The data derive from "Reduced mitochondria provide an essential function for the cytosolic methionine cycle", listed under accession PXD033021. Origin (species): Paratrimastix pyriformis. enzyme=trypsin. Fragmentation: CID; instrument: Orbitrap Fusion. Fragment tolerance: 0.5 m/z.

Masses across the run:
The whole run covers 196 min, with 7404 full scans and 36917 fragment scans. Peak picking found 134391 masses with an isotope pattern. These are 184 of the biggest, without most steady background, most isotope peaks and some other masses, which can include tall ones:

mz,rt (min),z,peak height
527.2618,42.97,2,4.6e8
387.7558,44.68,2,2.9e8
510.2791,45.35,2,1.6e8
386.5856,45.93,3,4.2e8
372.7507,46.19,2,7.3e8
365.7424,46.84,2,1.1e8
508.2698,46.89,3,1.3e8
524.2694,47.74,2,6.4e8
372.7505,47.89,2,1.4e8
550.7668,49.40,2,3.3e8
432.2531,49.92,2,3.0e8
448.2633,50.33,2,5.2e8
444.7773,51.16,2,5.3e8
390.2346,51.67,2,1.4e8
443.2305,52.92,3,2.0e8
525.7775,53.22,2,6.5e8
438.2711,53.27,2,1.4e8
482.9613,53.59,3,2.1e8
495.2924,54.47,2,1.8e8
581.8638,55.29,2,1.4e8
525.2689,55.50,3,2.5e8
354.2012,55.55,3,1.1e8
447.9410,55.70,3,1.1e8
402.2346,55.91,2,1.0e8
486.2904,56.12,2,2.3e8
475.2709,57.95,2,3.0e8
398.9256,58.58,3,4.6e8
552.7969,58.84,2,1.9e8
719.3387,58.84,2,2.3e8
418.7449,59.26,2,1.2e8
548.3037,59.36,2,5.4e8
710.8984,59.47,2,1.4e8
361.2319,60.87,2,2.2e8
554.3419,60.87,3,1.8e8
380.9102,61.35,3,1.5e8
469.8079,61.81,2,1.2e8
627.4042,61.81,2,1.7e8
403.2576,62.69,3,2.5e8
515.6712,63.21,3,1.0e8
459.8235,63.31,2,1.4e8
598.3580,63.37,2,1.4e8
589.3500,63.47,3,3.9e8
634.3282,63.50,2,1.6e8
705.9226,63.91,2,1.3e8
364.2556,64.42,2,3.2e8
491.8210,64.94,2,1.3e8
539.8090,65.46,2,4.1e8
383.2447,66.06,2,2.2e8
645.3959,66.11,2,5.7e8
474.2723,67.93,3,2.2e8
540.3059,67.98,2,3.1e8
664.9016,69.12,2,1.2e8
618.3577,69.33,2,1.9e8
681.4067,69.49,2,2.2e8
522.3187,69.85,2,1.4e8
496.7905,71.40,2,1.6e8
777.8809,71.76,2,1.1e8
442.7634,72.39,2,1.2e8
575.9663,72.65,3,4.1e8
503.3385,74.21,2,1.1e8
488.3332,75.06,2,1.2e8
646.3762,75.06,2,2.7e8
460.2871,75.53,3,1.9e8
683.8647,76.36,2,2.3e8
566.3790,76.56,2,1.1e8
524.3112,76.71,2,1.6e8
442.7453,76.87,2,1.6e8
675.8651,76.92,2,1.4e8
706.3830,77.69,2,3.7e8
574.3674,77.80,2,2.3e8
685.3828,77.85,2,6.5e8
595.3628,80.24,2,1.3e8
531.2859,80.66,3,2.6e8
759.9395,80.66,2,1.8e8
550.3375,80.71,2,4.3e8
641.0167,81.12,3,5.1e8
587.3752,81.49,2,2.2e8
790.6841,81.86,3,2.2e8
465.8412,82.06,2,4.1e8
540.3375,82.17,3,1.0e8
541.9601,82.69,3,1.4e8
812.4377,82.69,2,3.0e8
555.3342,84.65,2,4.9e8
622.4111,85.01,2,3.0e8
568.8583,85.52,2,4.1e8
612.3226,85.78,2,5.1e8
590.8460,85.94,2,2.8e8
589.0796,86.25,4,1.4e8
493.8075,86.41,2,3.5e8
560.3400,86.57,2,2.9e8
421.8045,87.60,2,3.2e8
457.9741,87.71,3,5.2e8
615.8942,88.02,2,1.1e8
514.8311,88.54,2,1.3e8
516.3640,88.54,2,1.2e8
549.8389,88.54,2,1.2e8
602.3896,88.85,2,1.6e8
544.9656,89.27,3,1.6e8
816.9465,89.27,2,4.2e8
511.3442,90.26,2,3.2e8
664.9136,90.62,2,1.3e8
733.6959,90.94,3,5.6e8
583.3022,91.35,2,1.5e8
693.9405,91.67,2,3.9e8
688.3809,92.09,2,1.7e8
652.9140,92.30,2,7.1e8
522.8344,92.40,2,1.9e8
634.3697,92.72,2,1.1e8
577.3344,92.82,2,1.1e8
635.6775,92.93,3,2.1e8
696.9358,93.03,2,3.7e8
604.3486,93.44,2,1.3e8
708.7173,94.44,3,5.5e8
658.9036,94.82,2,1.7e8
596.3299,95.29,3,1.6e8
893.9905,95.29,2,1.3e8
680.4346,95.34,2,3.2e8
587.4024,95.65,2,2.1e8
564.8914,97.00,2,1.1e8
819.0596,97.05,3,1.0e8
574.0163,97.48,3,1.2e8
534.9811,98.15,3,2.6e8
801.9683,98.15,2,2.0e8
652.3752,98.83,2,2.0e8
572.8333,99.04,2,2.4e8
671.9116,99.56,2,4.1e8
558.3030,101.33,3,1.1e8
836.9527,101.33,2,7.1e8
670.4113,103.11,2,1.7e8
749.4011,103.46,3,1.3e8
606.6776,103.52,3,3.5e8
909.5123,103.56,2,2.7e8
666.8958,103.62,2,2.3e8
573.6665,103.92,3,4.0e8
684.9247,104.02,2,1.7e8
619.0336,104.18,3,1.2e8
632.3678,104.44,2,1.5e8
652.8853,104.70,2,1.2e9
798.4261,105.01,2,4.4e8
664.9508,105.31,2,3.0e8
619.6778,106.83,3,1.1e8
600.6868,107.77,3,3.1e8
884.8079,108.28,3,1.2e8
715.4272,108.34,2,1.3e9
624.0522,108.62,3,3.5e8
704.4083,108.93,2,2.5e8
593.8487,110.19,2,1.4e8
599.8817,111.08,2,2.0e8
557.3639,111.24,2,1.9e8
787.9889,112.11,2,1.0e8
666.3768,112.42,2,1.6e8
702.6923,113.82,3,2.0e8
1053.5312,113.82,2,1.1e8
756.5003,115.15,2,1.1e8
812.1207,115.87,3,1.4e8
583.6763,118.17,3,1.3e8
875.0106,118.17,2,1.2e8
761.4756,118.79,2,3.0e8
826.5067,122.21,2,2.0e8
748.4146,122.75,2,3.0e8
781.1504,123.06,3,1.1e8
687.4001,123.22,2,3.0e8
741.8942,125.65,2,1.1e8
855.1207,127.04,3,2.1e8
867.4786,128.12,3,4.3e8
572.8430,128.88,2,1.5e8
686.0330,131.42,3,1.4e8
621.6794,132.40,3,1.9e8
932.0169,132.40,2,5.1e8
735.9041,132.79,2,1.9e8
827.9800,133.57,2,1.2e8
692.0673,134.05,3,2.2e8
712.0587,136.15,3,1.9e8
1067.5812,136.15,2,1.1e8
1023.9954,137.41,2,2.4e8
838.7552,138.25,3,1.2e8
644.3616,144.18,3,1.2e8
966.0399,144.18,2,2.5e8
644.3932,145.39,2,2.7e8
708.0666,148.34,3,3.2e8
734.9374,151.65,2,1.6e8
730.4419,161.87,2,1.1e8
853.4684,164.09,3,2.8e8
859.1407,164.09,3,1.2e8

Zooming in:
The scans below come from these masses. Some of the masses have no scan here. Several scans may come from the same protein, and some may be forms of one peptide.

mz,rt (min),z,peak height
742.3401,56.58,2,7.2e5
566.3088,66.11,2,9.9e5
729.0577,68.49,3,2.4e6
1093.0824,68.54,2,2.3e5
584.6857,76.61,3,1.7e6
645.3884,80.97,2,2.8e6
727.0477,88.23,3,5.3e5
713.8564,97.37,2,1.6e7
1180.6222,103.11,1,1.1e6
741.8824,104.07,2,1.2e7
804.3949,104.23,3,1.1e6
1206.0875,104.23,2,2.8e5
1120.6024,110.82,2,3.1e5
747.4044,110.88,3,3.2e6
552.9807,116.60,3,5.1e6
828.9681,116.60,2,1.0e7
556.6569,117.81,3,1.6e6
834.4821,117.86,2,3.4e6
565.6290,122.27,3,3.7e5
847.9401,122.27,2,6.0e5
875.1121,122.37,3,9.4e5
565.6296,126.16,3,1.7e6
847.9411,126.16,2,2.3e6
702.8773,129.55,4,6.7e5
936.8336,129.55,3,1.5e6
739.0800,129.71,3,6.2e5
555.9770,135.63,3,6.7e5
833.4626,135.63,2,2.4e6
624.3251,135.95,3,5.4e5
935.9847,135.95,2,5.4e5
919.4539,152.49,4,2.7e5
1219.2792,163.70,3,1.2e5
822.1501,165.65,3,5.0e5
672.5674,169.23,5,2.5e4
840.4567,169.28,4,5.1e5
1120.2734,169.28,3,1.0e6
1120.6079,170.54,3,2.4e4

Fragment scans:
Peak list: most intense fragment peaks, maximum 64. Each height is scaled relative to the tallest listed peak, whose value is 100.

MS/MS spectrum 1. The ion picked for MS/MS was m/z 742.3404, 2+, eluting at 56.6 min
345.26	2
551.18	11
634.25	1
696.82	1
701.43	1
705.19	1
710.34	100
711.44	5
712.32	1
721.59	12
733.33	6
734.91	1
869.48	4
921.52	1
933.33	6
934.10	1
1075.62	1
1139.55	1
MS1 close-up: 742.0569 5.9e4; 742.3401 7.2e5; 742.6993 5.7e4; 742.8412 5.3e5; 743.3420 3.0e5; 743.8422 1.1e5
Peak assignments: y4 (551.18) | p-18^2 (733.33) | b7 (933.33)
Top hit: (+229.16)-DAM(+15.99)AALDSC(+57.02)ER (prob. 90%)
From: Succinate-semialdehyde dehydrogenase, mitochondrial (PAPYR_4398, A0ABQ8UMG2)

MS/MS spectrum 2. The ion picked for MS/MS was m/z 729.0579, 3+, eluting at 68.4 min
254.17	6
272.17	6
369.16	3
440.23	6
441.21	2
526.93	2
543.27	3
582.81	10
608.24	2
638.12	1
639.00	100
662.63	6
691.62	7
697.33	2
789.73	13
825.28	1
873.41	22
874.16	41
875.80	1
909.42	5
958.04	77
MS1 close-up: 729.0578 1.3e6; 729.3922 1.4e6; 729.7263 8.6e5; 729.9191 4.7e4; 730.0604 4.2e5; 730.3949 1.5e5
Peak assignments: b3-18 (254.17) | b3 (272.17) | b4 (369.16) | b5 (440.23) | b5 iso1 (441.21) | y16^3 (582.81) | b7 (608.24) | y19^3 (662.63) | y20^3 (691.62) | y4 (697.33) | y14^2 (789.73) | y16^2 (873.41) | y17^2 (909.42)
Top hit: (+42.01)-ASAPAPAPATAQAQAAAPHSK(+229.16) (prob. 90%)
From: Succinate-semialdehyde dehydrogenase, mitochondrial (PAPYR_4398, A0ABQ8UMG2)

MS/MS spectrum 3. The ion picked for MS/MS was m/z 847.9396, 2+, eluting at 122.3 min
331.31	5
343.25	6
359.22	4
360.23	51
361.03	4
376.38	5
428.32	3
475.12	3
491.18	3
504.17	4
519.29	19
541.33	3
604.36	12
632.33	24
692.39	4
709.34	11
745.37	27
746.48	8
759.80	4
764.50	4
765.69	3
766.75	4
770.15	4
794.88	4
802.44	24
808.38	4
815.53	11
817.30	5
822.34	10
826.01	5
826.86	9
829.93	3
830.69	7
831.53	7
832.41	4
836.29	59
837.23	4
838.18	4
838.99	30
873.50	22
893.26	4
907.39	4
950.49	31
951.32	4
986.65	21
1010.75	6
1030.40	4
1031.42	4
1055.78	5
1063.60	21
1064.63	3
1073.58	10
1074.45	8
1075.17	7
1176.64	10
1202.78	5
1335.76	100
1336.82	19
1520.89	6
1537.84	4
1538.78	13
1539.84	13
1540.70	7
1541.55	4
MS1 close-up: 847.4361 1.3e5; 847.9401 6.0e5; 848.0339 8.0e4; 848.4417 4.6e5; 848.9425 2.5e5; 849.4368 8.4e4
Peak assignments: a1 (331.31) | y3-17 (343.25) | b1 (359.22) | y3 (360.23) | y3 iso1 (361.03) | y4 (475.12) | a2 (491.18) | b2 (519.29) | a3 (604.36) | b3 (632.33) | y6-17 (692.39) | y6 (709.34) | b4 (745.37) | b4 iso1 (746.48) | b5 (802.44) | y7 (822.34) | p-18^2 (838.99) | b6 (873.50) | y9 (950.49) | y9 iso1 (951.32) | b7 (986.65) | y10 (1063.60) | y10 iso1 (1064.63) | b8 (1073.58) | b8 iso1 (1074.45) | y11 (1176.64) | b9-18 (1202.78) | b10 (1335.76) | b12 (1520.89)
Top hit: (+229.16)-EC(+57.02)ILGALSFN(+0.98)GQR (prob. 99%)
From: Succinate-semialdehyde dehydrogenase, mitochondrial (PAPYR_4398, A0ABQ8UMG2)

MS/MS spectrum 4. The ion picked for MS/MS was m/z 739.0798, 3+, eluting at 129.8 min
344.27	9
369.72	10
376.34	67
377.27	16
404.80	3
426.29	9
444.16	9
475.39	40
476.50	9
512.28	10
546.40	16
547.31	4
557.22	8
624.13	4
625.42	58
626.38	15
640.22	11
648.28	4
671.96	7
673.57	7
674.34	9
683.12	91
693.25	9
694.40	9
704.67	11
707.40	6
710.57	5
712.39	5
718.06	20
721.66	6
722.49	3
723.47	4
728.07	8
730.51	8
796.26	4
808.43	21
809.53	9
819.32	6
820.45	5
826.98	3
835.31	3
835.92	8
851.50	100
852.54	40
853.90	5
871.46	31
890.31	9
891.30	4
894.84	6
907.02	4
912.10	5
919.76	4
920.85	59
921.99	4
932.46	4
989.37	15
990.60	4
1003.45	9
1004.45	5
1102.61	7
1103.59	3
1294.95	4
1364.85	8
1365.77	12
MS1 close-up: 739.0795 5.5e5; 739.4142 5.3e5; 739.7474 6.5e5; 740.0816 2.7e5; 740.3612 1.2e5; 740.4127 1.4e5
Peak assignments: b1 (344.27) | b5^2 (369.72) | y1 (376.34) | y1 iso1 (377.27) | y5^2 (404.80) | b6^2 (426.29) | y2 (475.39) | y2 iso1 (476.50) | b3 (512.28) | y3 (546.40) | y3 iso1 (547.31) | b4 (625.42) | b4 iso1 (626.38) | y10^2 (683.12) | b11^2 (704.67) | y11-18^2 (730.51) | y5 (808.43) | y5 iso1 (809.53) | b13^2 (835.92) | b6 (851.50) | b15^2 (920.85)
Top hit: (+229.16)-NPAIILPC(+57.02)ADLDM(+15.99)AVK(+229.16) (prob. 99%)
From: Succinate-semialdehyde dehydrogenase, mitochondrial (PAPYR_4398, A0ABQ8UMG2)

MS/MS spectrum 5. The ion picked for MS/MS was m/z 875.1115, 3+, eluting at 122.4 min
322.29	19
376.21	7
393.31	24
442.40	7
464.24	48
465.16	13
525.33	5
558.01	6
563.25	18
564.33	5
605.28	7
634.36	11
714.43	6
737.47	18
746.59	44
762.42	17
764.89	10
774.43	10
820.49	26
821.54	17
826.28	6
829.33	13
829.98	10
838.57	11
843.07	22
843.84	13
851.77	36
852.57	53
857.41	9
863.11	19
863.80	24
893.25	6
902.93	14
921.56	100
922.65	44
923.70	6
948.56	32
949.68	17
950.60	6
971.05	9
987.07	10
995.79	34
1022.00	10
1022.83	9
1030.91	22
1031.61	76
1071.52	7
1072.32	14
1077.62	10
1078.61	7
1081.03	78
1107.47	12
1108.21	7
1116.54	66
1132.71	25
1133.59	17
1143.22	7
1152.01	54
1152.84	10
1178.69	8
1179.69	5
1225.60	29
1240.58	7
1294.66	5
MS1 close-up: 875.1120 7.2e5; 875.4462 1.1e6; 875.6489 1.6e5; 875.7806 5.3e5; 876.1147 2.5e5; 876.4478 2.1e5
Peak assignments: y2 (322.29) | y3-17 (376.21) | y3 (393.31) | b2 (442.40) | y4 (464.24) | y4 iso1 (465.16) | y5 (563.25) | y5 iso1 (564.33) | b3 (605.28) | y6 (634.36) | b12-18^2 (714.43) | y14-18^2 (737.47) | y14^2 (746.59) | y7 (762.42) | b13-18^2 (764.89) | b6 (820.49) | b6 iso1 (821.54) | b14^2 (838.57) | y16-18^2 (843.07) | y16^2 (851.77) | b7 (921.56) | b7 iso1 (922.65) | y9 (948.56) | y9 iso1 (949.68) | b17^2 (995.79) | b18-18^2 (1022.00) | b18^2 (1030.91) | b19-18^2 (1071.52) | y10 (1077.62) | y10 iso1 (1078.61) | b19^2 (1081.03) | b20^2 (1116.54) | b9 (1132.71) | b9 iso1 (1133.59) | b21^2 (1152.01) | y11 (1178.69) | y11 iso1 (1179.69) | b22^2 (1225.60)
Top hit: (+229.16)-VLYSGATPNPTDTEADQAVAAFR (prob. 99%)
From: Long-chain primary alcohol dehydrogenase AdhA (PAPYR_3614, A0ABQ8UM26)

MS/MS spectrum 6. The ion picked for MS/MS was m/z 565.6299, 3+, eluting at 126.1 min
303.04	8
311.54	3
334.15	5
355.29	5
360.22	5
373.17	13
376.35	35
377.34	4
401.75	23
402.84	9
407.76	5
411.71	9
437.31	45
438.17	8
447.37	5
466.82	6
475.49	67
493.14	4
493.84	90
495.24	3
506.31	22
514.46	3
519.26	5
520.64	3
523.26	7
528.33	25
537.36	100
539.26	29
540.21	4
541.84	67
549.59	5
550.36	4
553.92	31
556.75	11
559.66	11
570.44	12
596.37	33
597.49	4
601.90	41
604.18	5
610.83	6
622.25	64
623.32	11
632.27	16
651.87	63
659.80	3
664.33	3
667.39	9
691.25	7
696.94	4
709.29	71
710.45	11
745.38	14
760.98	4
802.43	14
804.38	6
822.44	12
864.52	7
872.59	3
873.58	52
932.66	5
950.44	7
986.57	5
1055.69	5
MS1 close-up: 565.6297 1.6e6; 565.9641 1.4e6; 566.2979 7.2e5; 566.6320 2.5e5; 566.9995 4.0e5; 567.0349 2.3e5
Same neutral mass as scan 3, in a different charge state, but 4 min later. Shared peaks include that scan's b4, b5, b6, b7, y3, y6, y7 and y9.
Peak assignments: y6^2 (355.29) | y3 (360.22) | b4^2 (373.17) | b5^2 (401.75) | y7^2 (411.71) | b6^2 (437.31) | y8^2 (447.37) | y9^2 (475.49) | b7^2 (493.84) | b2 (519.26) | b8-18^2 (528.33) | b8^2 (537.36) | p-18^3 (559.66) | b9-18^2 (601.90) | b9^2 (610.83) | y5 (622.25) | y5 iso1 (623.32) | b3 (632.27) | y6-18 (691.25) | b11^2 (696.94) | y6 (709.29) | y6 iso1 (710.45) | b4 (745.38) | b12^2 (760.98) | b5 (802.43) | y7-18 (804.38) | y7 (822.44) | b6 (873.58) | y9 (950.44) | b7 (986.57)
Top hit: (+229.16)-EC(+57.02)ILGALSFN(+0.98)GQR (prob. 98%)
From: Succinate-semialdehyde dehydrogenase, mitochondrial (PAPYR_4398, A0ABQ8UMG2)

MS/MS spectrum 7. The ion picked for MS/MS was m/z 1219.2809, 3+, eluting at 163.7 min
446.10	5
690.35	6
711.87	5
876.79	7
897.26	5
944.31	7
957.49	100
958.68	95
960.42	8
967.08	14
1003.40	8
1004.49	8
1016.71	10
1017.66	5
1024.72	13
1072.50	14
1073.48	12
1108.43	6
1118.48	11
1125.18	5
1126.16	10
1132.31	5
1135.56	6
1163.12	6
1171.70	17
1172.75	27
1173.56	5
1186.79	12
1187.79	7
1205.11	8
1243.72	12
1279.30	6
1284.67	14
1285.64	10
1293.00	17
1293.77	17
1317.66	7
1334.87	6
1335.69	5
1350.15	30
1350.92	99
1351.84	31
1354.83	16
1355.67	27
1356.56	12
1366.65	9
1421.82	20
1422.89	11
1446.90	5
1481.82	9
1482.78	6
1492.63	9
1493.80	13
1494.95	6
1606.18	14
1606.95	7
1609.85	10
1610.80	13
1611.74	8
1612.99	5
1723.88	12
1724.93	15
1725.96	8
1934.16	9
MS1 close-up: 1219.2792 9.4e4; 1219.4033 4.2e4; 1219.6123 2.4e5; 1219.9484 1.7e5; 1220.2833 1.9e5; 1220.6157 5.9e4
Peak assignments: b4 (690.35) | y12^2 (711.87) | y8 (957.49) | y17^2 (967.08) | y9 (1072.50) | y9 iso1 (1073.48) | b19^2 (1118.48) | y10 (1171.70) | b20^2 (1186.79) | y11 (1284.67) | y11 iso1 (1285.64) | b22^2 (1293.00) | b10-17 (1317.66) | b10 (1334.87) | b10 iso1 (1335.69) | b23^2 (1350.15) | y12 (1421.82) | y12 iso1 (1422.89) | b11 (1481.82) | b11 iso1 (1482.78) | y29^2 (1606.18) | b13 (1609.85) | b14 (1723.88) | b14 iso1 (1724.93)
Top hit: (+229.16)-ESPFGQQMSIFGANPTEIAHLVDPLANQVC(+57.02)R (prob. 99%)
From: Succinate-semialdehyde dehydrogenase, mitochondrial (PAPYR_4398, A0ABQ8UMG2)

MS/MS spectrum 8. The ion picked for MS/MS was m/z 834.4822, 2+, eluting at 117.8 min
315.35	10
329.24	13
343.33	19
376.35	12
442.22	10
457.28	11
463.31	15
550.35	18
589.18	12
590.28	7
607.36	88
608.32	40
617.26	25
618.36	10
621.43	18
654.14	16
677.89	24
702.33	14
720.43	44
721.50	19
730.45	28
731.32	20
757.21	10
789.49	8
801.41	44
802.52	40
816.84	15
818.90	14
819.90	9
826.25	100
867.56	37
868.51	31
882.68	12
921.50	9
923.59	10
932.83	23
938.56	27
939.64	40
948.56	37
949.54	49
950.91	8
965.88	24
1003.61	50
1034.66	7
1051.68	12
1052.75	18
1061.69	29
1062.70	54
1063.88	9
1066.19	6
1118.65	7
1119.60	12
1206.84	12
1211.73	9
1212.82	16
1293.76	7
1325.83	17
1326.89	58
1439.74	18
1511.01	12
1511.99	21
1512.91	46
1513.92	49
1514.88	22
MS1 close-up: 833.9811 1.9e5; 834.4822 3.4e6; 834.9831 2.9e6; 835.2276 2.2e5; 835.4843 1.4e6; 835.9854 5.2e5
Peak assignments: a1 (315.35) | b1 (343.33) | y1 (376.35) | b2 (457.28) | y2 (463.31) | y3 (550.35) | y4 (607.36) | y4 iso1 (608.32) | b3 (617.26) | b3 iso1 (618.36) | a4 (702.33) | y5 (720.43) | y5 iso1 (721.50) | b4 (730.45) | b5 (801.41) | y6 (867.56) | y7-17 (921.50) | y7 (938.56) | b6 (948.56) | y8-17 (1034.66) | y8 (1051.68) | b7 (1061.69) | b8 (1118.65) | y9 (1211.73) | y10 (1325.83)
Top hit: (+229.16)-INC(+57.02)LAFIGSSK(+229.16) (prob. 99%)
From: Succinate-semialdehyde dehydrogenase, mitochondrial (PAPYR_4398, A0ABQ8UMG2)

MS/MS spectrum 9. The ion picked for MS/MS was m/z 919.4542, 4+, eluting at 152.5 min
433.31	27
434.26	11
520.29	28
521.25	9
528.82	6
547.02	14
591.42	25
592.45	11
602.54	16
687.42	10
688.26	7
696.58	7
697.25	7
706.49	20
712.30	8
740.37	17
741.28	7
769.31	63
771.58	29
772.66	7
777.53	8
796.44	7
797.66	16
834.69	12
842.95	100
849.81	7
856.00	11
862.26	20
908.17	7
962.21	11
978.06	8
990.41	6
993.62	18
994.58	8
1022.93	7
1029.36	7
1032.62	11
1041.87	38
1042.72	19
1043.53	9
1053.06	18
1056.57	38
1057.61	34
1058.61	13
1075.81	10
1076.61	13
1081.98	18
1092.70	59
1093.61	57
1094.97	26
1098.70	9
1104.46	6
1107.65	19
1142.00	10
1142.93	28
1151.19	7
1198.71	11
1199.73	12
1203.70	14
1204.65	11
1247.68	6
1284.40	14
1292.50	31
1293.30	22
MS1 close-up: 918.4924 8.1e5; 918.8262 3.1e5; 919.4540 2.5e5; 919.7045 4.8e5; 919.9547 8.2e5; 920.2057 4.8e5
Peak assignments: y2 (433.31) | y3 (520.29) | y3 iso1 (521.25) | y4 (591.42) | y4 iso1 (592.45) | y5 (706.49) | y12^2 (740.37) | y13^2 (797.66) | b7 (993.62) | b7 iso1 (994.58) | b17-18^2 (1032.62) | b17^2 (1041.87) | b8 (1092.70) | y22^2 (1292.50)
Top hit: (+229.16)-YLLN(+0.98)GAMVPWSGAYDNVNSPIC(+57.02)TSQDASGK(+229.16) (prob. 80%)
From: Succinate-semialdehyde dehydrogenase, mitochondrial (PAPYR_4398, A0ABQ8UMG2), if the peptide is right

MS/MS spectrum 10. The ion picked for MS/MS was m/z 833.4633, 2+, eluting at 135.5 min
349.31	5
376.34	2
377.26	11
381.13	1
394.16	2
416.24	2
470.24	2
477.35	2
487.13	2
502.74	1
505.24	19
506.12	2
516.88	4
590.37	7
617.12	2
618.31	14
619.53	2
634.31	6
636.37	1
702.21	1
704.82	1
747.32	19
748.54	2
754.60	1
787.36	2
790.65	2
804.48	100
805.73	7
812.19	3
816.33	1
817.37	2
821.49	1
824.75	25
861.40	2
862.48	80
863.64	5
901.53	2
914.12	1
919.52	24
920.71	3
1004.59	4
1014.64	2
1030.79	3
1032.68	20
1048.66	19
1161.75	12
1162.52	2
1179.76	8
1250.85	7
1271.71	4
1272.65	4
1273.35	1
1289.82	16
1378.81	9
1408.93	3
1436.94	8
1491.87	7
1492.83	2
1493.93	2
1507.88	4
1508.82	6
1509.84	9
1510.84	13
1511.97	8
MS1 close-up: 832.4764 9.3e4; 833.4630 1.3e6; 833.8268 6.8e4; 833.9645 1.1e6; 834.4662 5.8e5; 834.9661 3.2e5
Peak assignments: a1 (349.31) | b1 (377.26) | y4-17 (470.24) | b2 (505.24) | b2 iso1 (506.12) | a3 (590.37) | b3 (618.31) | y5 (634.31) | b4 or y6 (747.32) | y7 (804.48) | p-18^2 (824.75) | b5 (862.48) | b5 iso1 (863.64) | y8 or b6 (919.52) | a7 (1004.59) | b7 (1032.68) | y9 (1048.66) | y10 (1161.75) | b8 (1179.76) | b9 (1250.85) | y11-18 (1271.71) | y11 (1289.82) | b10 (1378.81) | b11 (1491.87) | b11 iso1 (1492.83)
Top hit: (+229.16)-FQIEDGIFAQIR (prob. 99%)
From: Succinate-semialdehyde dehydrogenase, mitochondrial (PAPYR_4398, A0ABQ8UMG2)

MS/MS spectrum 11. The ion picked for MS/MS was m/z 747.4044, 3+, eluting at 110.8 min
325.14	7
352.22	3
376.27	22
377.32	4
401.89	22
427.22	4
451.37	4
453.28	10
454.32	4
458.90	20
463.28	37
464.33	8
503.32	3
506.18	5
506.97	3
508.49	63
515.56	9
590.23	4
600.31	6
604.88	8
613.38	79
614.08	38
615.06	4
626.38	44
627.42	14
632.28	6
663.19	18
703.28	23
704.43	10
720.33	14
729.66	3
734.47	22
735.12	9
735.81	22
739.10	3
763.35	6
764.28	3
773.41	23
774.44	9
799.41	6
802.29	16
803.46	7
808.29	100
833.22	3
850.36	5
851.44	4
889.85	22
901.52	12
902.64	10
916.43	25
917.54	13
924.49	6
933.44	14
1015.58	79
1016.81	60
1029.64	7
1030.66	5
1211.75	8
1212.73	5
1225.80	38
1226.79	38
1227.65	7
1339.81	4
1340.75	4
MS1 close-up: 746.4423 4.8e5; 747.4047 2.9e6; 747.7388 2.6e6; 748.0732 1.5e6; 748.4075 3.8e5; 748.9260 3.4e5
Peak assignments: y1 (376.27) | y1 iso1 (377.32) | b6^2 (401.89) | y5^2 (451.37) | b7^2 (458.90) | y2 (463.28) | y2 iso1 (464.33) | b3 (503.32) | b8^2 (508.49) | y6^2 (515.56) | y8^2 (613.38) | y3 (626.38) | y3 iso1 (627.42) | b4 (632.28) | y9^2 (663.19) | b5 (703.28) | b5 iso1 (704.43) | y10^2 (720.33) | b12^2 (734.47) | y4 (773.41) | b6 (802.29) | b6 iso1 (803.46) | b13^2 (808.29) | b14^2 (889.85) | y5 (901.52) | b7 (916.43) | b7 iso1 (917.54) | b15^2 (933.44) | b8 (1015.58) | y6 (1029.64) | y6 iso1 (1030.66) | b10 (1211.75) | b10 iso1 (1212.73) | y8 (1225.80) | b11 (1339.81) | b11 iso1 (1340.75)
Top hit: (+229.16)-SADEAVNVPVQQFYSK(+229.16) (prob. 99%)
From: Alpha amylase (PAPYR_4149, A0ABQ8UMR9)

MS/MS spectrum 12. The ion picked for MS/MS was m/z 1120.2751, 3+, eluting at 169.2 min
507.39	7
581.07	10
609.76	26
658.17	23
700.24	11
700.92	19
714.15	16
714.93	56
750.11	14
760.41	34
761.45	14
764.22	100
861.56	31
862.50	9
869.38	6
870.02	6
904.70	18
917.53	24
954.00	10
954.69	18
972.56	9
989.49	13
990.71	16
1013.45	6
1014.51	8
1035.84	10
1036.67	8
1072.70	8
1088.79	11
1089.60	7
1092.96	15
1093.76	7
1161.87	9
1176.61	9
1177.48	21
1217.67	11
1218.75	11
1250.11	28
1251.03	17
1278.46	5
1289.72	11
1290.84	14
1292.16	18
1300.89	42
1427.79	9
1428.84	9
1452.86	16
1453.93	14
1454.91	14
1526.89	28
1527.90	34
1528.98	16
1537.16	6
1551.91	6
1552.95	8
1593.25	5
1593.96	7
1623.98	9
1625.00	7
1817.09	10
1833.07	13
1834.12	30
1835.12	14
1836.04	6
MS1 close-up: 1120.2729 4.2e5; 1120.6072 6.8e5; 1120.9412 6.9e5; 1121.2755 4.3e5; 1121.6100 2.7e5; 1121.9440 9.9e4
Peak assignments: b6^2 (507.39) | b7^2 (581.07) | b8^2 (609.76) | b9^2 (658.17) | y6 (760.41) | y6 iso1 (761.45) | b11^2 (764.22) | y7 (861.56) | y7 iso1 (862.50) | b13^2 (869.38) | b14^2 (904.70) | b15^2 (954.00) | y8-17 (972.56) | y8 (989.49) | b6 (1013.45) | b16^2 (1035.84) | y9 (1088.79) | y9 iso1 (1089.60) | b17^2 (1092.96) | b19-18^2 (1176.61) | b8 (1217.67) | b20^2 (1250.11) | y11 (1289.72) | b10 (1427.79) | b10 iso1 (1428.84) | y12 (1452.86) | y12 iso1 (1453.93) | b11 (1526.89) | y13 (1551.91) | b26^2 (1593.25) | b12 (1623.98) | b12 iso1 (1625.00) | y16 (1833.07)
Top hit: (+229.16)-IFHEEQFGPIVPIAVYNSVQTPLDFIR (prob. 99%)
From: Succinate-semialdehyde dehydrogenase, mitochondrial (PAPYR_4398, A0ABQ8UMG2)

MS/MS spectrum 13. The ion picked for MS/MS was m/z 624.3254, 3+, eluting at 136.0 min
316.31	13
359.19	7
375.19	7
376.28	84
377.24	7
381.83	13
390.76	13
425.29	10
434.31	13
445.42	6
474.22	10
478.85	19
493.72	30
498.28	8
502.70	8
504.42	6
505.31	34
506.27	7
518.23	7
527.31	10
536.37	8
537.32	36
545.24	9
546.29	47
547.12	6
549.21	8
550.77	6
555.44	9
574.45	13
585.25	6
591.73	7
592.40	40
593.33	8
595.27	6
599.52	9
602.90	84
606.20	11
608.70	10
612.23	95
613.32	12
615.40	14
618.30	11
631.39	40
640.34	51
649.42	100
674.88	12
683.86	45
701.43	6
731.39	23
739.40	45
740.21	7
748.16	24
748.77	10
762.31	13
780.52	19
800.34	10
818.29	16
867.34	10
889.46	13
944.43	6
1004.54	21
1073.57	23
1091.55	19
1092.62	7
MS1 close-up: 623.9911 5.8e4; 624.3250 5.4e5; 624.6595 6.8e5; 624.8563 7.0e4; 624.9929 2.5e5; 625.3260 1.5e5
Peak assignments: y1-17 (359.19) | y1 (376.28) | y1 iso1 (377.24) | y5^2 (390.76) | y6-18^2 (425.29) | y6^2 (434.31) | b2 (474.22) | b6-18^2 (493.72) | b6^2 (502.70) | y2 (505.31) | y2 iso1 (506.27) | y7-18^2 (518.23) | y7^2 or b3-18 (527.31) | b7-18^2 (537.32) | b3 (545.24) | b7^2 (546.29) | y3 (592.40) | y3 iso1 (593.33) | b8-18^2 (602.90) | b8^2 (612.23) | p-18^3 (618.30) | b9-18^2 or y4-18 (631.39) | b9^2 (640.34) | y4 (649.42) | b10-18^2 (674.88) | b10^2 (683.86) | b4 (731.39) | b11-18^2 (739.40) | y5 (780.52) | y6 (867.34) | b6 (1004.54) | b7-18 (1073.57) | b7 (1091.55) | b7 iso1 (1092.62)
Top hit: (+229.16)-LMAWSWSMGSEK(+229.16) (prob. 99%)
From: Alpha amylase (PAPYR_4149, A0ABQ8UMR9)

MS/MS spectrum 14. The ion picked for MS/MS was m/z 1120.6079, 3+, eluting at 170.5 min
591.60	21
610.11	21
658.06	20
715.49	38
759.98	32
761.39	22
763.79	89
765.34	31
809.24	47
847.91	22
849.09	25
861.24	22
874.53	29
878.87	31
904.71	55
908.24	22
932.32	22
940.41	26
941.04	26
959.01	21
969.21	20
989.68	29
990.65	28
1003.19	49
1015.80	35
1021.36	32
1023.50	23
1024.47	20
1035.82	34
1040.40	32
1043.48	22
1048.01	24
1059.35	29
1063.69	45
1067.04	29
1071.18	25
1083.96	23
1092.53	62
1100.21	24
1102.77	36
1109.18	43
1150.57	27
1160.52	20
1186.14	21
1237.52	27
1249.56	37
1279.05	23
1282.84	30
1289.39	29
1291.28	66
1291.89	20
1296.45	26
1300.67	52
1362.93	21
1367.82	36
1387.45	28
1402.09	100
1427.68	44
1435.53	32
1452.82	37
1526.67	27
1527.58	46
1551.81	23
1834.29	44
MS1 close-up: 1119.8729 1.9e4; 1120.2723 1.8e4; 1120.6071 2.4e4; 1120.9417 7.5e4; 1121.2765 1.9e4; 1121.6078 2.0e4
Peak assignments: b9^2 (658.06) | b11^2 (763.79) | y7 (861.24) | b14^2 (904.71) | y8 (989.68) | y18^2 (1023.50) | b16^2 (1035.82) | b17^2 (1092.53) | y20^2 (1100.21) | b7 (1160.52) | b19^2 (1186.14) | y22^2 (1237.52) | b20^2 (1249.56) | y11 (1289.39) | b21-18^2 (1291.28) | b9-18 (1296.45) | b21^2 (1300.67) | b10 (1427.68) | y25^2 (1435.53) | y12 (1452.82) | b11 (1526.67) | y13 (1551.81)
Top hit: (+229.16)-IFHEEQFGPIVPIAVYNSVQTPLDFIR at M+1 (prob. 99%)
From: Succinate-semialdehyde dehydrogenase, mitochondrial (PAPYR_4398, A0ABQ8UMG2)

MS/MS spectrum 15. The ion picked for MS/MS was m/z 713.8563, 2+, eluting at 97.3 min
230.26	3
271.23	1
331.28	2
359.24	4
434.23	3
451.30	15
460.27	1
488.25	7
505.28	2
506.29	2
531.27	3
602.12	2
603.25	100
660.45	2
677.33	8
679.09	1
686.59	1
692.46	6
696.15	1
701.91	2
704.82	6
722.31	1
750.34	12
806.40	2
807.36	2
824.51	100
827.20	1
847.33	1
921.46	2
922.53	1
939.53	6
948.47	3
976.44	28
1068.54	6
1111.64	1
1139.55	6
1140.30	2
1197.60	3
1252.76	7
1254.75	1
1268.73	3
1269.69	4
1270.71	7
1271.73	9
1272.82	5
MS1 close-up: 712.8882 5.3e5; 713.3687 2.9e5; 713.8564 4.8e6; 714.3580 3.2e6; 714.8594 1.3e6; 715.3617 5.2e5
Peak assignments: a1 (331.28) | b1 (359.24) | y3-17 (434.23) | y3 (451.30) | a2 (460.27) | b2 (488.25) | b3 (603.25) | y5-17 (660.45) | y5 (677.33) | p-18^2 (704.82) | b4 (750.34) | y6-18 (806.40) | y6 (824.51) | y7-18 (921.46) | y7 (939.53) | a6 (948.47) | b6 (976.44) | y8 (1068.54) | b7 (1139.55) | b8 (1252.76)
Top hit: (+229.16)-EEDFPEYLR (prob. 99%)
From: Long-chain primary alcohol dehydrogenase AdhA (PAPYR_3614, A0ABQ8UM26)

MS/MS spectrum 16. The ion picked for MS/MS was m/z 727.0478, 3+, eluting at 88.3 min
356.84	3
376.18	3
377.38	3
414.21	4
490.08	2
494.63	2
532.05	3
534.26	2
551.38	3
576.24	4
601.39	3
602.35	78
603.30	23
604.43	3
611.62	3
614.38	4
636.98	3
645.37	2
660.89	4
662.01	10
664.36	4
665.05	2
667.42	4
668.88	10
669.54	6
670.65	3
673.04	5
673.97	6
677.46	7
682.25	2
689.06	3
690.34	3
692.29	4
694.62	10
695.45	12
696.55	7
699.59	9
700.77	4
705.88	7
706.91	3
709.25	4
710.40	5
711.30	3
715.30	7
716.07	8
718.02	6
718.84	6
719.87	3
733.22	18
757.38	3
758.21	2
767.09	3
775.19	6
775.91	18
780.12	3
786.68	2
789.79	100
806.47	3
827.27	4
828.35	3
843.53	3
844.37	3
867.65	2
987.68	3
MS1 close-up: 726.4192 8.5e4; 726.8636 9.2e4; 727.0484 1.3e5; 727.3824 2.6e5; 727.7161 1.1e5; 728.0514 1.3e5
Peak assignments: y1 (376.18) | b3 (551.38) | y3 (602.35) | y3 iso1 (603.30) | b4 (664.36) | b9^2 (668.88) | y4 (715.30) | b10^2 (733.22) | b11^2 (789.79) | y5 (843.53)
Top hit: (+229.16)-LAHLYC(+57.02)SM(+15.99)DQIPEK(+229.16) (prob. 99%)
From: Succinate-semialdehyde dehydrogenase, mitochondrial (PAPYR_4398, A0ABQ8UMG2)

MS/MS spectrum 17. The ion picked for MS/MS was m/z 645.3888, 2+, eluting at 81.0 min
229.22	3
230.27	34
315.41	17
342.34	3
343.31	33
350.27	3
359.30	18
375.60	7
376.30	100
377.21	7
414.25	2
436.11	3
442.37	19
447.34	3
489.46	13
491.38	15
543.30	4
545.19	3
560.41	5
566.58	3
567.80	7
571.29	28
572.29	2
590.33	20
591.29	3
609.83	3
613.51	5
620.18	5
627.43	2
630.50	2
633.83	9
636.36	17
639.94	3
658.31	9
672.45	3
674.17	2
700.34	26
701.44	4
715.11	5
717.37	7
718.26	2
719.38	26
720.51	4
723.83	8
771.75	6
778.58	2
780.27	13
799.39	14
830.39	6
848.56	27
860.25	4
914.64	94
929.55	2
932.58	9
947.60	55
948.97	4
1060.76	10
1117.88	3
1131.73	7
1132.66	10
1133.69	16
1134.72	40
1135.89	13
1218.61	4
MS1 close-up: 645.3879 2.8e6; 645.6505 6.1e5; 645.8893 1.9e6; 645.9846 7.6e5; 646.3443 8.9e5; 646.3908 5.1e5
Peak assignments: a1 (315.41) | b1 (343.31) | y1-17 (359.30) | y1 (376.30) | y1 iso1 (377.21) | a2 (414.25) | b2 (442.37) | y2 (491.38) | a3 (543.30) | b3 (571.29) | b3 iso1 (572.29) | y3 (590.33) | y3 iso1 (591.29) | p-18^2 (636.36) | a4 (672.45) | b4 (700.34) | y4 (719.38) | y4 iso1 (720.51) | b5 (799.39) | y5-18 (830.39) | y5 (848.56) | b6 (914.64) | y6-18 (929.55) | y6 (947.60)
Top hit: (+229.16)-IVEEVDK(+229.16) (prob. 99%)
From: Succinate-semialdehyde dehydrogenase, mitochondrial (PAPYR_4398, A0ABQ8UMG2)

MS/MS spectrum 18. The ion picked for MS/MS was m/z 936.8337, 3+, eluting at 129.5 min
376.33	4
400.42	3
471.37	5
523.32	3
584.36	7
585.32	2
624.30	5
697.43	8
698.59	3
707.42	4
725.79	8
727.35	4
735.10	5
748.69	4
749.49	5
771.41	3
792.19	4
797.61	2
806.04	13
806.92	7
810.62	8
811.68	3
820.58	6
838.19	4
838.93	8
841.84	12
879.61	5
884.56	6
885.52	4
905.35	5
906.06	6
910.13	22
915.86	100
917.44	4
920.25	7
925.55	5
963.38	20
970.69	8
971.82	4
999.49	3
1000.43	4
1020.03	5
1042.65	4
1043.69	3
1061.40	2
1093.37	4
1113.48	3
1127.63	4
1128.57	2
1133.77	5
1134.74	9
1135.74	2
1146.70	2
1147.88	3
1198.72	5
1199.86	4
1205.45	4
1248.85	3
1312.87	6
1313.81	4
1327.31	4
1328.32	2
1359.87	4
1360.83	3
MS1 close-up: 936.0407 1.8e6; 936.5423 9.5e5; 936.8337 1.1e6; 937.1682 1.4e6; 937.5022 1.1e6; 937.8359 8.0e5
Peak assignments: y1 (376.33) | b2 (400.42) | b3 (471.37) | y2 (523.32) | b4 (584.36) | b4 iso1 (585.32) | y3 (624.30) | b5 (697.43) | b5 iso1 (698.59) | y10^2 (725.79) | y4 (771.41) | b12^2 (806.04) | b6 (810.62) | b6 iso1 (811.68) | b13^2 (841.84) | y5 (884.56) | y13^2 (920.25) | b15^2 (963.38) | b7 (970.69) | b7 iso1 (971.82) | y6 (999.49) | y7 (1127.63) | y7 iso1 (1128.57) | b8 (1133.77) | b18-18^2 (1134.74) | y8 (1198.72) | y9 (1312.87) | y9 iso1 (1313.81) | b10 (1359.87) | b10 iso1 (1360.83)
Top hit: (+229.16)-AVAILLC(+57.02)YPEHNAQDLM(+15.99)TFK(+229.16) (prob. 99%)
From: Long-chain primary alcohol dehydrogenase AdhA (PAPYR_3614, A0ABQ8UM26)

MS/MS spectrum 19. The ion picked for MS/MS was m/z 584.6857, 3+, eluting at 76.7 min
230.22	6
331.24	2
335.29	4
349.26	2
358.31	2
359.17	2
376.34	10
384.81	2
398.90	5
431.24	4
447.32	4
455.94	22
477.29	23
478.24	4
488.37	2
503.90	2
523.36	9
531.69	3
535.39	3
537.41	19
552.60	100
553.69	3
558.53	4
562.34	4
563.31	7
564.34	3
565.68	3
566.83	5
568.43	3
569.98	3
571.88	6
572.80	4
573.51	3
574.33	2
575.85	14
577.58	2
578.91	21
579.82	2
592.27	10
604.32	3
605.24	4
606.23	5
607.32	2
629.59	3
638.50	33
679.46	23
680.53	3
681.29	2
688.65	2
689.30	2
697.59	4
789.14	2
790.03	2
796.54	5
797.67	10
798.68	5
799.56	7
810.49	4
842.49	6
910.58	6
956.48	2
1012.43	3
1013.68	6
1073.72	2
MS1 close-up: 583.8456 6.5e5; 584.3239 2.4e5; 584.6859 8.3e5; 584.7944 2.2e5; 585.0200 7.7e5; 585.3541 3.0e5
Peak assignments: b4^2 (349.26) | y1 (376.34) | b5^2 (398.90) | b6^2 (455.94) | y2 (477.29) | y2 iso1 (478.24) | b7^2 (537.41) | p-18^3 (578.91) | y3 (592.27) | b9^2 (638.50) | y4 or b4-18 (679.46) | b4 (697.59) | b5 (796.54) | y5 (842.49) | b6 (910.58) | y6 (956.48) | b7 (1073.72)
Top hit: (+229.16)-RLVVVNYSDTK(+229.16) (prob. 99%)
From: Alpha amylase (PAPYR_4149, A0ABQ8UMR9)

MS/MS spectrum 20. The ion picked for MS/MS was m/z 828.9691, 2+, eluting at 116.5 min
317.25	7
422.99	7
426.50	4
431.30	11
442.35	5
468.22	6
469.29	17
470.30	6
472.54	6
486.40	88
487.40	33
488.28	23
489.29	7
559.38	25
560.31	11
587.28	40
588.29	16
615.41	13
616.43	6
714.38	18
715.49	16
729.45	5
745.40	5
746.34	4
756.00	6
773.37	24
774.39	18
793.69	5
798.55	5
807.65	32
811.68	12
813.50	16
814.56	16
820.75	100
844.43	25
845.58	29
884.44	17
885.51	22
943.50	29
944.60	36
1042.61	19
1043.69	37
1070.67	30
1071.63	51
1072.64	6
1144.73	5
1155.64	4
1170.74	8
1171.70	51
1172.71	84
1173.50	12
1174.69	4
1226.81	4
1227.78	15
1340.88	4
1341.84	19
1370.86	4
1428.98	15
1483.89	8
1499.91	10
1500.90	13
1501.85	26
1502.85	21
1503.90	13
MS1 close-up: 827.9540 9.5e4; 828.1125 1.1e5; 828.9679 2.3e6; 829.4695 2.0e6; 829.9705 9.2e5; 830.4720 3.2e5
Peak assignments: b1 (317.25) | b2 (431.30) | y4-18 (468.22) | y4-17 (469.29) | y4 (486.40) | y4 iso1 (487.40) | b3 (488.28) | b3 iso1 (489.29) | a4 (559.38) | b4 (587.28) | b4 iso1 (588.29) | y5 (615.41) | y5 iso1 (616.43) | y6 (714.38) | a5 (745.40) | b5 (773.37) | y7 (813.50) | b6 (844.43) | y8 (884.44) | b7 (943.50) | b8 (1042.61) | y9 (1070.67) | b9 (1171.70) | y11 (1226.81)
Top hit: (+229.16)-SNGVWAVVEPTLR (prob. 99%)
From: Long-chain primary alcohol dehydrogenase AdhA (PAPYR_3614, A0ABQ8UM26)

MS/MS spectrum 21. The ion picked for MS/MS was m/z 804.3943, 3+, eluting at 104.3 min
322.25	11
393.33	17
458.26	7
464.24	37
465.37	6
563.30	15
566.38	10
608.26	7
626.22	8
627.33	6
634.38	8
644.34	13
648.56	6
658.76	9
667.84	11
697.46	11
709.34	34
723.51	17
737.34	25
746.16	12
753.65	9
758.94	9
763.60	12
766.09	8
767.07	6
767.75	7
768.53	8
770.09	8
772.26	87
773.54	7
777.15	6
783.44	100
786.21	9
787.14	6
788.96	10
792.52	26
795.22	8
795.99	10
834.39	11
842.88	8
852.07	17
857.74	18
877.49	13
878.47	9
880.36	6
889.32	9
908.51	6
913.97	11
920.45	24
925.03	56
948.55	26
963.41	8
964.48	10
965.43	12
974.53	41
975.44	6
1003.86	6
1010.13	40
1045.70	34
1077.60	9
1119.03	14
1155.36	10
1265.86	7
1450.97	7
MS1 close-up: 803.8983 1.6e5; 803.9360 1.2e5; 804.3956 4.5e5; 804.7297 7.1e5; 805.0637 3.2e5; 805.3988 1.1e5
Against scan 5, the neutral mass is about 212.15 Da lighter. The peaks in common include that scan's y2, y4, y5, y6, y9, y10 and y16^2. Shifted by that mass, divided by the ion's charge: that scan's b7 to 709.34 (b5 here), b9 to 920.45 (b7 here), b17^2 to 889.32 (b15^2 here), b18^2 to 925.03 (b16^2 here), b19^2 to 974.53 (b17^2 here).
Peak assignments: y2 (322.25) | y3 or b1 (393.33) | y4 (464.24) | y4 iso1 (465.37) | y5 (563.30) | y6 (634.38) | b11-18^2 (658.76) | b11^2 (667.84) | b5 (709.34) | b12-18^2 (723.51) | y14-18^2 (737.34) | b13-18^2 (758.94) | y16-18^2 (842.88) | y16^2 (852.07) | y8 (877.49) | y8 iso1 (878.47) | b15-18^2 (880.36) | b15^2 (889.32) | b7 (920.45) | b16^2 (925.03) | y9 (948.55) | b17-18^2 (965.43) | b17^2 (974.53) | y20^2 or b18^2 (1010.13) | b19^2 (1045.70) | y10 (1077.60) | b20^2 (1119.03)
Top hit: (+229.16)-YSGATPNPTDTEADQAVAAFR (prob. 99%)
From: Long-chain primary alcohol dehydrogenase AdhA (PAPYR_3614, A0ABQ8UM26)

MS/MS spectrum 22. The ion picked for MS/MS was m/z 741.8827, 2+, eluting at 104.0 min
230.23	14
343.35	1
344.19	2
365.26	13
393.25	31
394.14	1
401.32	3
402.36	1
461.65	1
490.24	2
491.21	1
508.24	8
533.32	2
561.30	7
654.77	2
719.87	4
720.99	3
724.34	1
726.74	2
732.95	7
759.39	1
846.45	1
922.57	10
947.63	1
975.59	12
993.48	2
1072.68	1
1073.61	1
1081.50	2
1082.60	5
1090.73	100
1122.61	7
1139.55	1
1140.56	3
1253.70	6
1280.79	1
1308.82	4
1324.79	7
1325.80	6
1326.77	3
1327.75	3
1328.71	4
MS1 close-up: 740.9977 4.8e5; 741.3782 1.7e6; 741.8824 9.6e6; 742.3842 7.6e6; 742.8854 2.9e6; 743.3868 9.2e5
Peak assignments: a1 (365.26) | b1 (393.25) | b1 iso1 (394.14) | y3 (508.24) | a3 (533.32) | b3 (561.30) | p-18^2 (732.95) | b6 (846.45) | y7 (922.57) | b7 (975.59) | y8 (993.48) | y9 (1090.73) | b8 (1122.61) | b9 (1308.82)
Top hit: (+229.16)-YPAPTSEFWR (prob. 99%)
From: Alpha amylase (PAPYR_4149, A0ABQ8UMR9)

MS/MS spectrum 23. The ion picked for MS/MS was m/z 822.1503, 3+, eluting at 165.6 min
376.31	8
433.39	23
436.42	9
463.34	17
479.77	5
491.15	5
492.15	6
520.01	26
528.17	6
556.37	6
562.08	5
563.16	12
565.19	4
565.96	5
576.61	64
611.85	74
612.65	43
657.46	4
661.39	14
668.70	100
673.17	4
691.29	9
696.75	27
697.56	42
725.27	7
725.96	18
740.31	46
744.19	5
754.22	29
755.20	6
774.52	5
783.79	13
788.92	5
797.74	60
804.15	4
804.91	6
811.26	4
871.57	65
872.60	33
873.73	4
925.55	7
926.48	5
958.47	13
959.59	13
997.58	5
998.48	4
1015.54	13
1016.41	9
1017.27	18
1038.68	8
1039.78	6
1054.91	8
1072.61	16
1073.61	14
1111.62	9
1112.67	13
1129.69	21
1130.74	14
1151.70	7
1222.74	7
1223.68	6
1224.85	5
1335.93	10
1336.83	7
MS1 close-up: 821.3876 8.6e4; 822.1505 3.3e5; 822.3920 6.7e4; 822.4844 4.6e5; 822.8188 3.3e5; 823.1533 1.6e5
Peak assignments: y1 (376.31) | y2 (433.39) | y6^2 (436.42) | b6^2 (463.34) | y7^2 (479.77) | b7^2 (520.01) | y10-18^2 (556.37) | y10^2 (565.19) | b8^2 (576.61) | b9^2 (611.85) | y12^2 (657.46) | y4 (661.39) | b10^2 (668.70) | b11^2 (696.75) | b13^2 (754.22) | y5 (774.52) | b14^2 (797.74) | y6 (871.57) | y6 iso1 (872.60) | b6 (925.55) | b6 iso1 (926.48) | y7 (958.47) | y8-18 (997.58) | y8 (1015.54) | y8 iso1 (1016.41) | b7 (1038.68) | b7 iso1 (1039.78) | y9 (1072.61) | y10-18 (1111.62) | y10-17 (1112.67) | y10 (1129.69) | y10 iso1 (1130.74) | b8 (1151.70) | b9 (1222.74) | b9 iso1 (1223.68) | b10 (1335.93) | b10 iso1 (1336.83)
Top hit: (+229.16)-ALNPNWILAIGGGSPIDLGK(+229.16) (prob. 99%)
From: Long-chain primary alcohol dehydrogenase AdhA (PAPYR_3614, A0ABQ8UM26)

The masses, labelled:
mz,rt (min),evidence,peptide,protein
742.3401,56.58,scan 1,(+229.16)-DAM(+15.99)AALDSC(+57.02)ER,"Succinate-semialdehyde dehydrogenase, mitochondrial (A0ABQ8UMG2)"
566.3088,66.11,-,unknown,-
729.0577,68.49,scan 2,(+42.01)-ASAPAPAPATAQAQAAAPHSK(+229.16),"Succinate-semialdehyde dehydrogenase, mitochondrial (A0ABQ8UMG2)"
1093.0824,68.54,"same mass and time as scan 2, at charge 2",(+42.01)-ASAPAPAPATAQAQAAAPHSK(+229.16),"Succinate-semialdehyde dehydrogenase, mitochondrial (A0ABQ8UMG2)"
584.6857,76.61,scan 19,(+229.16)-RLVVVNYSDTK(+229.16),Alpha amylase (A0ABQ8UMR9)
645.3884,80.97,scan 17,(+229.16)-IVEEVDK(+229.16),"Succinate-semialdehyde dehydrogenase, mitochondrial (A0ABQ8UMG2)"
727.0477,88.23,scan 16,(+229.16)-LAHLYC(+57.02)SM(+15.99)DQIPEK(+229.16),"Succinate-semialdehyde dehydrogenase, mitochondrial (A0ABQ8UMG2)"
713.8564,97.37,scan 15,(+229.16)-EEDFPEYLR,Long-chain primary alcohol dehydrogenase AdhA (A0ABQ8UM26)
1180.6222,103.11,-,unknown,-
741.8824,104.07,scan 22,(+229.16)-YPAPTSEFWR,Alpha amylase (A0ABQ8UMR9)
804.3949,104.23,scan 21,(+229.16)-YSGATPNPTDTEADQAVAAFR,Long-chain primary alcohol dehydrogenase AdhA (A0ABQ8UM26)
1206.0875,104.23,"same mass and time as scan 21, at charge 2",(+229.16)-YSGATPNPTDTEADQAVAAFR,Long-chain primary alcohol dehydrogenase AdhA (A0ABQ8UM26)
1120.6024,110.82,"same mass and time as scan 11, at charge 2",(+229.16)-SADEAVNVPVQQFYSK(+229.16),Alpha amylase (A0ABQ8UMR9)
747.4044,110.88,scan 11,(+229.16)-SADEAVNVPVQQFYSK(+229.16),Alpha amylase (A0ABQ8UMR9)
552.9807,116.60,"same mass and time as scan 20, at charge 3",(+229.16)-SNGVWAVVEPTLR,Long-chain primary alcohol dehydrogenase AdhA (A0ABQ8UM26)
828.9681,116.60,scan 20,(+229.16)-SNGVWAVVEPTLR,Long-chain primary alcohol dehydrogenase AdhA (A0ABQ8UM26)
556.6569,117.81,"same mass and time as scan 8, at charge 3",(+229.16)-INC(+57.02)LAFIGSSK(+229.16),"Succinate-semialdehyde dehydrogenase, mitochondrial (A0ABQ8UMG2)"
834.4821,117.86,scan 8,(+229.16)-INC(+57.02)LAFIGSSK(+229.16),"Succinate-semialdehyde dehydrogenase, mitochondrial (A0ABQ8UMG2)"
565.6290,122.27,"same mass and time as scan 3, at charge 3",(+229.16)-EC(+57.02)ILGALSFN(+0.98)GQR,"Succinate-semialdehyde dehydrogenase, mitochondrial (A0ABQ8UMG2)"
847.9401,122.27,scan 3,(+229.16)-EC(+57.02)ILGALSFN(+0.98)GQR,"Succinate-semialdehyde dehydrogenase, mitochondrial (A0ABQ8UMG2)"
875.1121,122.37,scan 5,(+229.16)-VLYSGATPNPTDTEADQAVAAFR,Long-chain primary alcohol dehydrogenase AdhA (A0ABQ8UM26)
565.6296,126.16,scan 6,(+229.16)-EC(+57.02)ILGALSFN(+0.98)GQR,"Succinate-semialdehyde dehydrogenase, mitochondrial (A0ABQ8UMG2)"
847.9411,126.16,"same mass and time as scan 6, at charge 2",(+229.16)-EC(+57.02)ILGALSFN(+0.98)GQR,"Succinate-semialdehyde dehydrogenase, mitochondrial (A0ABQ8UMG2)"
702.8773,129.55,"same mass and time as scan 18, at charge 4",(+229.16)-AVAILLC(+57.02)YPEHNAQDLM(+15.99)TFK(+229.16),Long-chain primary alcohol dehydrogenase AdhA (A0ABQ8UM26)
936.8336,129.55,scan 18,(+229.16)-AVAILLC(+57.02)YPEHNAQDLM(+15.99)TFK(+229.16),Long-chain primary alcohol dehydrogenase AdhA (A0ABQ8UM26)
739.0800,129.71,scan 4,(+229.16)-NPAIILPC(+57.02)ADLDM(+15.99)AVK(+229.16),"Succinate-semialdehyde dehydrogenase, mitochondrial (A0ABQ8UMG2)"
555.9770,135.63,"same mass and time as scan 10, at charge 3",(+229.16)-FQIEDGIFAQIR,"Succinate-semialdehyde dehydrogenase, mitochondrial (A0ABQ8UMG2)"
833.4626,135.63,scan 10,(+229.16)-FQIEDGIFAQIR,"Succinate-semialdehyde dehydrogenase, mitochondrial (A0ABQ8UMG2)"
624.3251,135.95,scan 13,(+229.16)-LMAWSWSMGSEK(+229.16),Alpha amylase (A0ABQ8UMR9)
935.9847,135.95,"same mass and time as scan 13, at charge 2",(+229.16)-LMAWSWSMGSEK(+229.16),Alpha amylase (A0ABQ8UMR9)
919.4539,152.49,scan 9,(+229.16)-YLLN(+0.98)GAMVPWSGAYDNVNSPIC(+57.02)TSQDASGK(+229.16) (uncertain),"Succinate-semialdehyde dehydrogenase, mitochondrial (A0ABQ8UMG2), if the peptide is right"
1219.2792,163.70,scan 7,(+229.16)-ESPFGQQMSIFGANPTEIAHLVDPLANQVC(+57.02)R,"Succinate-semialdehyde dehydrogenase, mitochondrial (A0ABQ8UMG2)"
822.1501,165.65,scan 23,(+229.16)-ALNPNWILAIGGGSPIDLGK(+229.16),Long-chain primary alcohol dehydrogenase AdhA (A0ABQ8UM26)
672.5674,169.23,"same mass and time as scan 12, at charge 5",(+229.16)-IFHEEQFGPIVPIAVYNSVQTPLDFIR,"Succinate-semialdehyde dehydrogenase, mitochondrial (A0ABQ8UMG2)"
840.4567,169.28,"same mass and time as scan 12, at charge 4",(+229.16)-IFHEEQFGPIVPIAVYNSVQTPLDFIR,"Succinate-semialdehyde dehydrogenase, mitochondrial (A0ABQ8UMG2)"
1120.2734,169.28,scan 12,(+229.16)-IFHEEQFGPIVPIAVYNSVQTPLDFIR,"Succinate-semialdehyde dehydrogenase, mitochondrial (A0ABQ8UMG2)"
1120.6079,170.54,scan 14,(+229.16)-IFHEEQFGPIVPIAVYNSVQTPLDFIR at M+1,"Succinate-semialdehyde dehydrogenase, mitochondrial (A0ABQ8UMG2)"

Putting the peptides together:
- Scans 1, 2, 3, 4, 6, 7, 8, 10, 12, 14, 16 and 17: 10 peptides of Succinate-semialdehyde dehydrogenase, mitochondrial (PAPYR_4398, A0ABQ8UMG2). These scans cover residues 2-36, 93-103, 181-192, 272-282, 307-335, 356-362 and 430-487 of its 559 residues. Scan 9 may belong here too.
- Scans 5, 15, 18, 20, 21 and 23: 6 peptides of Long-chain primary alcohol dehydrogenase AdhA (PAPYR_3614, A0ABQ8UM26). These scans cover residues 70-82, 89-151 and 373-381 of its 420 residues.
- Scans 11, 13, 19 and 22: 4 peptides of Alpha amylase (PAPYR_4149, A0ABQ8UMR9). These scans cover residues 254-263, 386-401 and 431-453 of its 507 residues.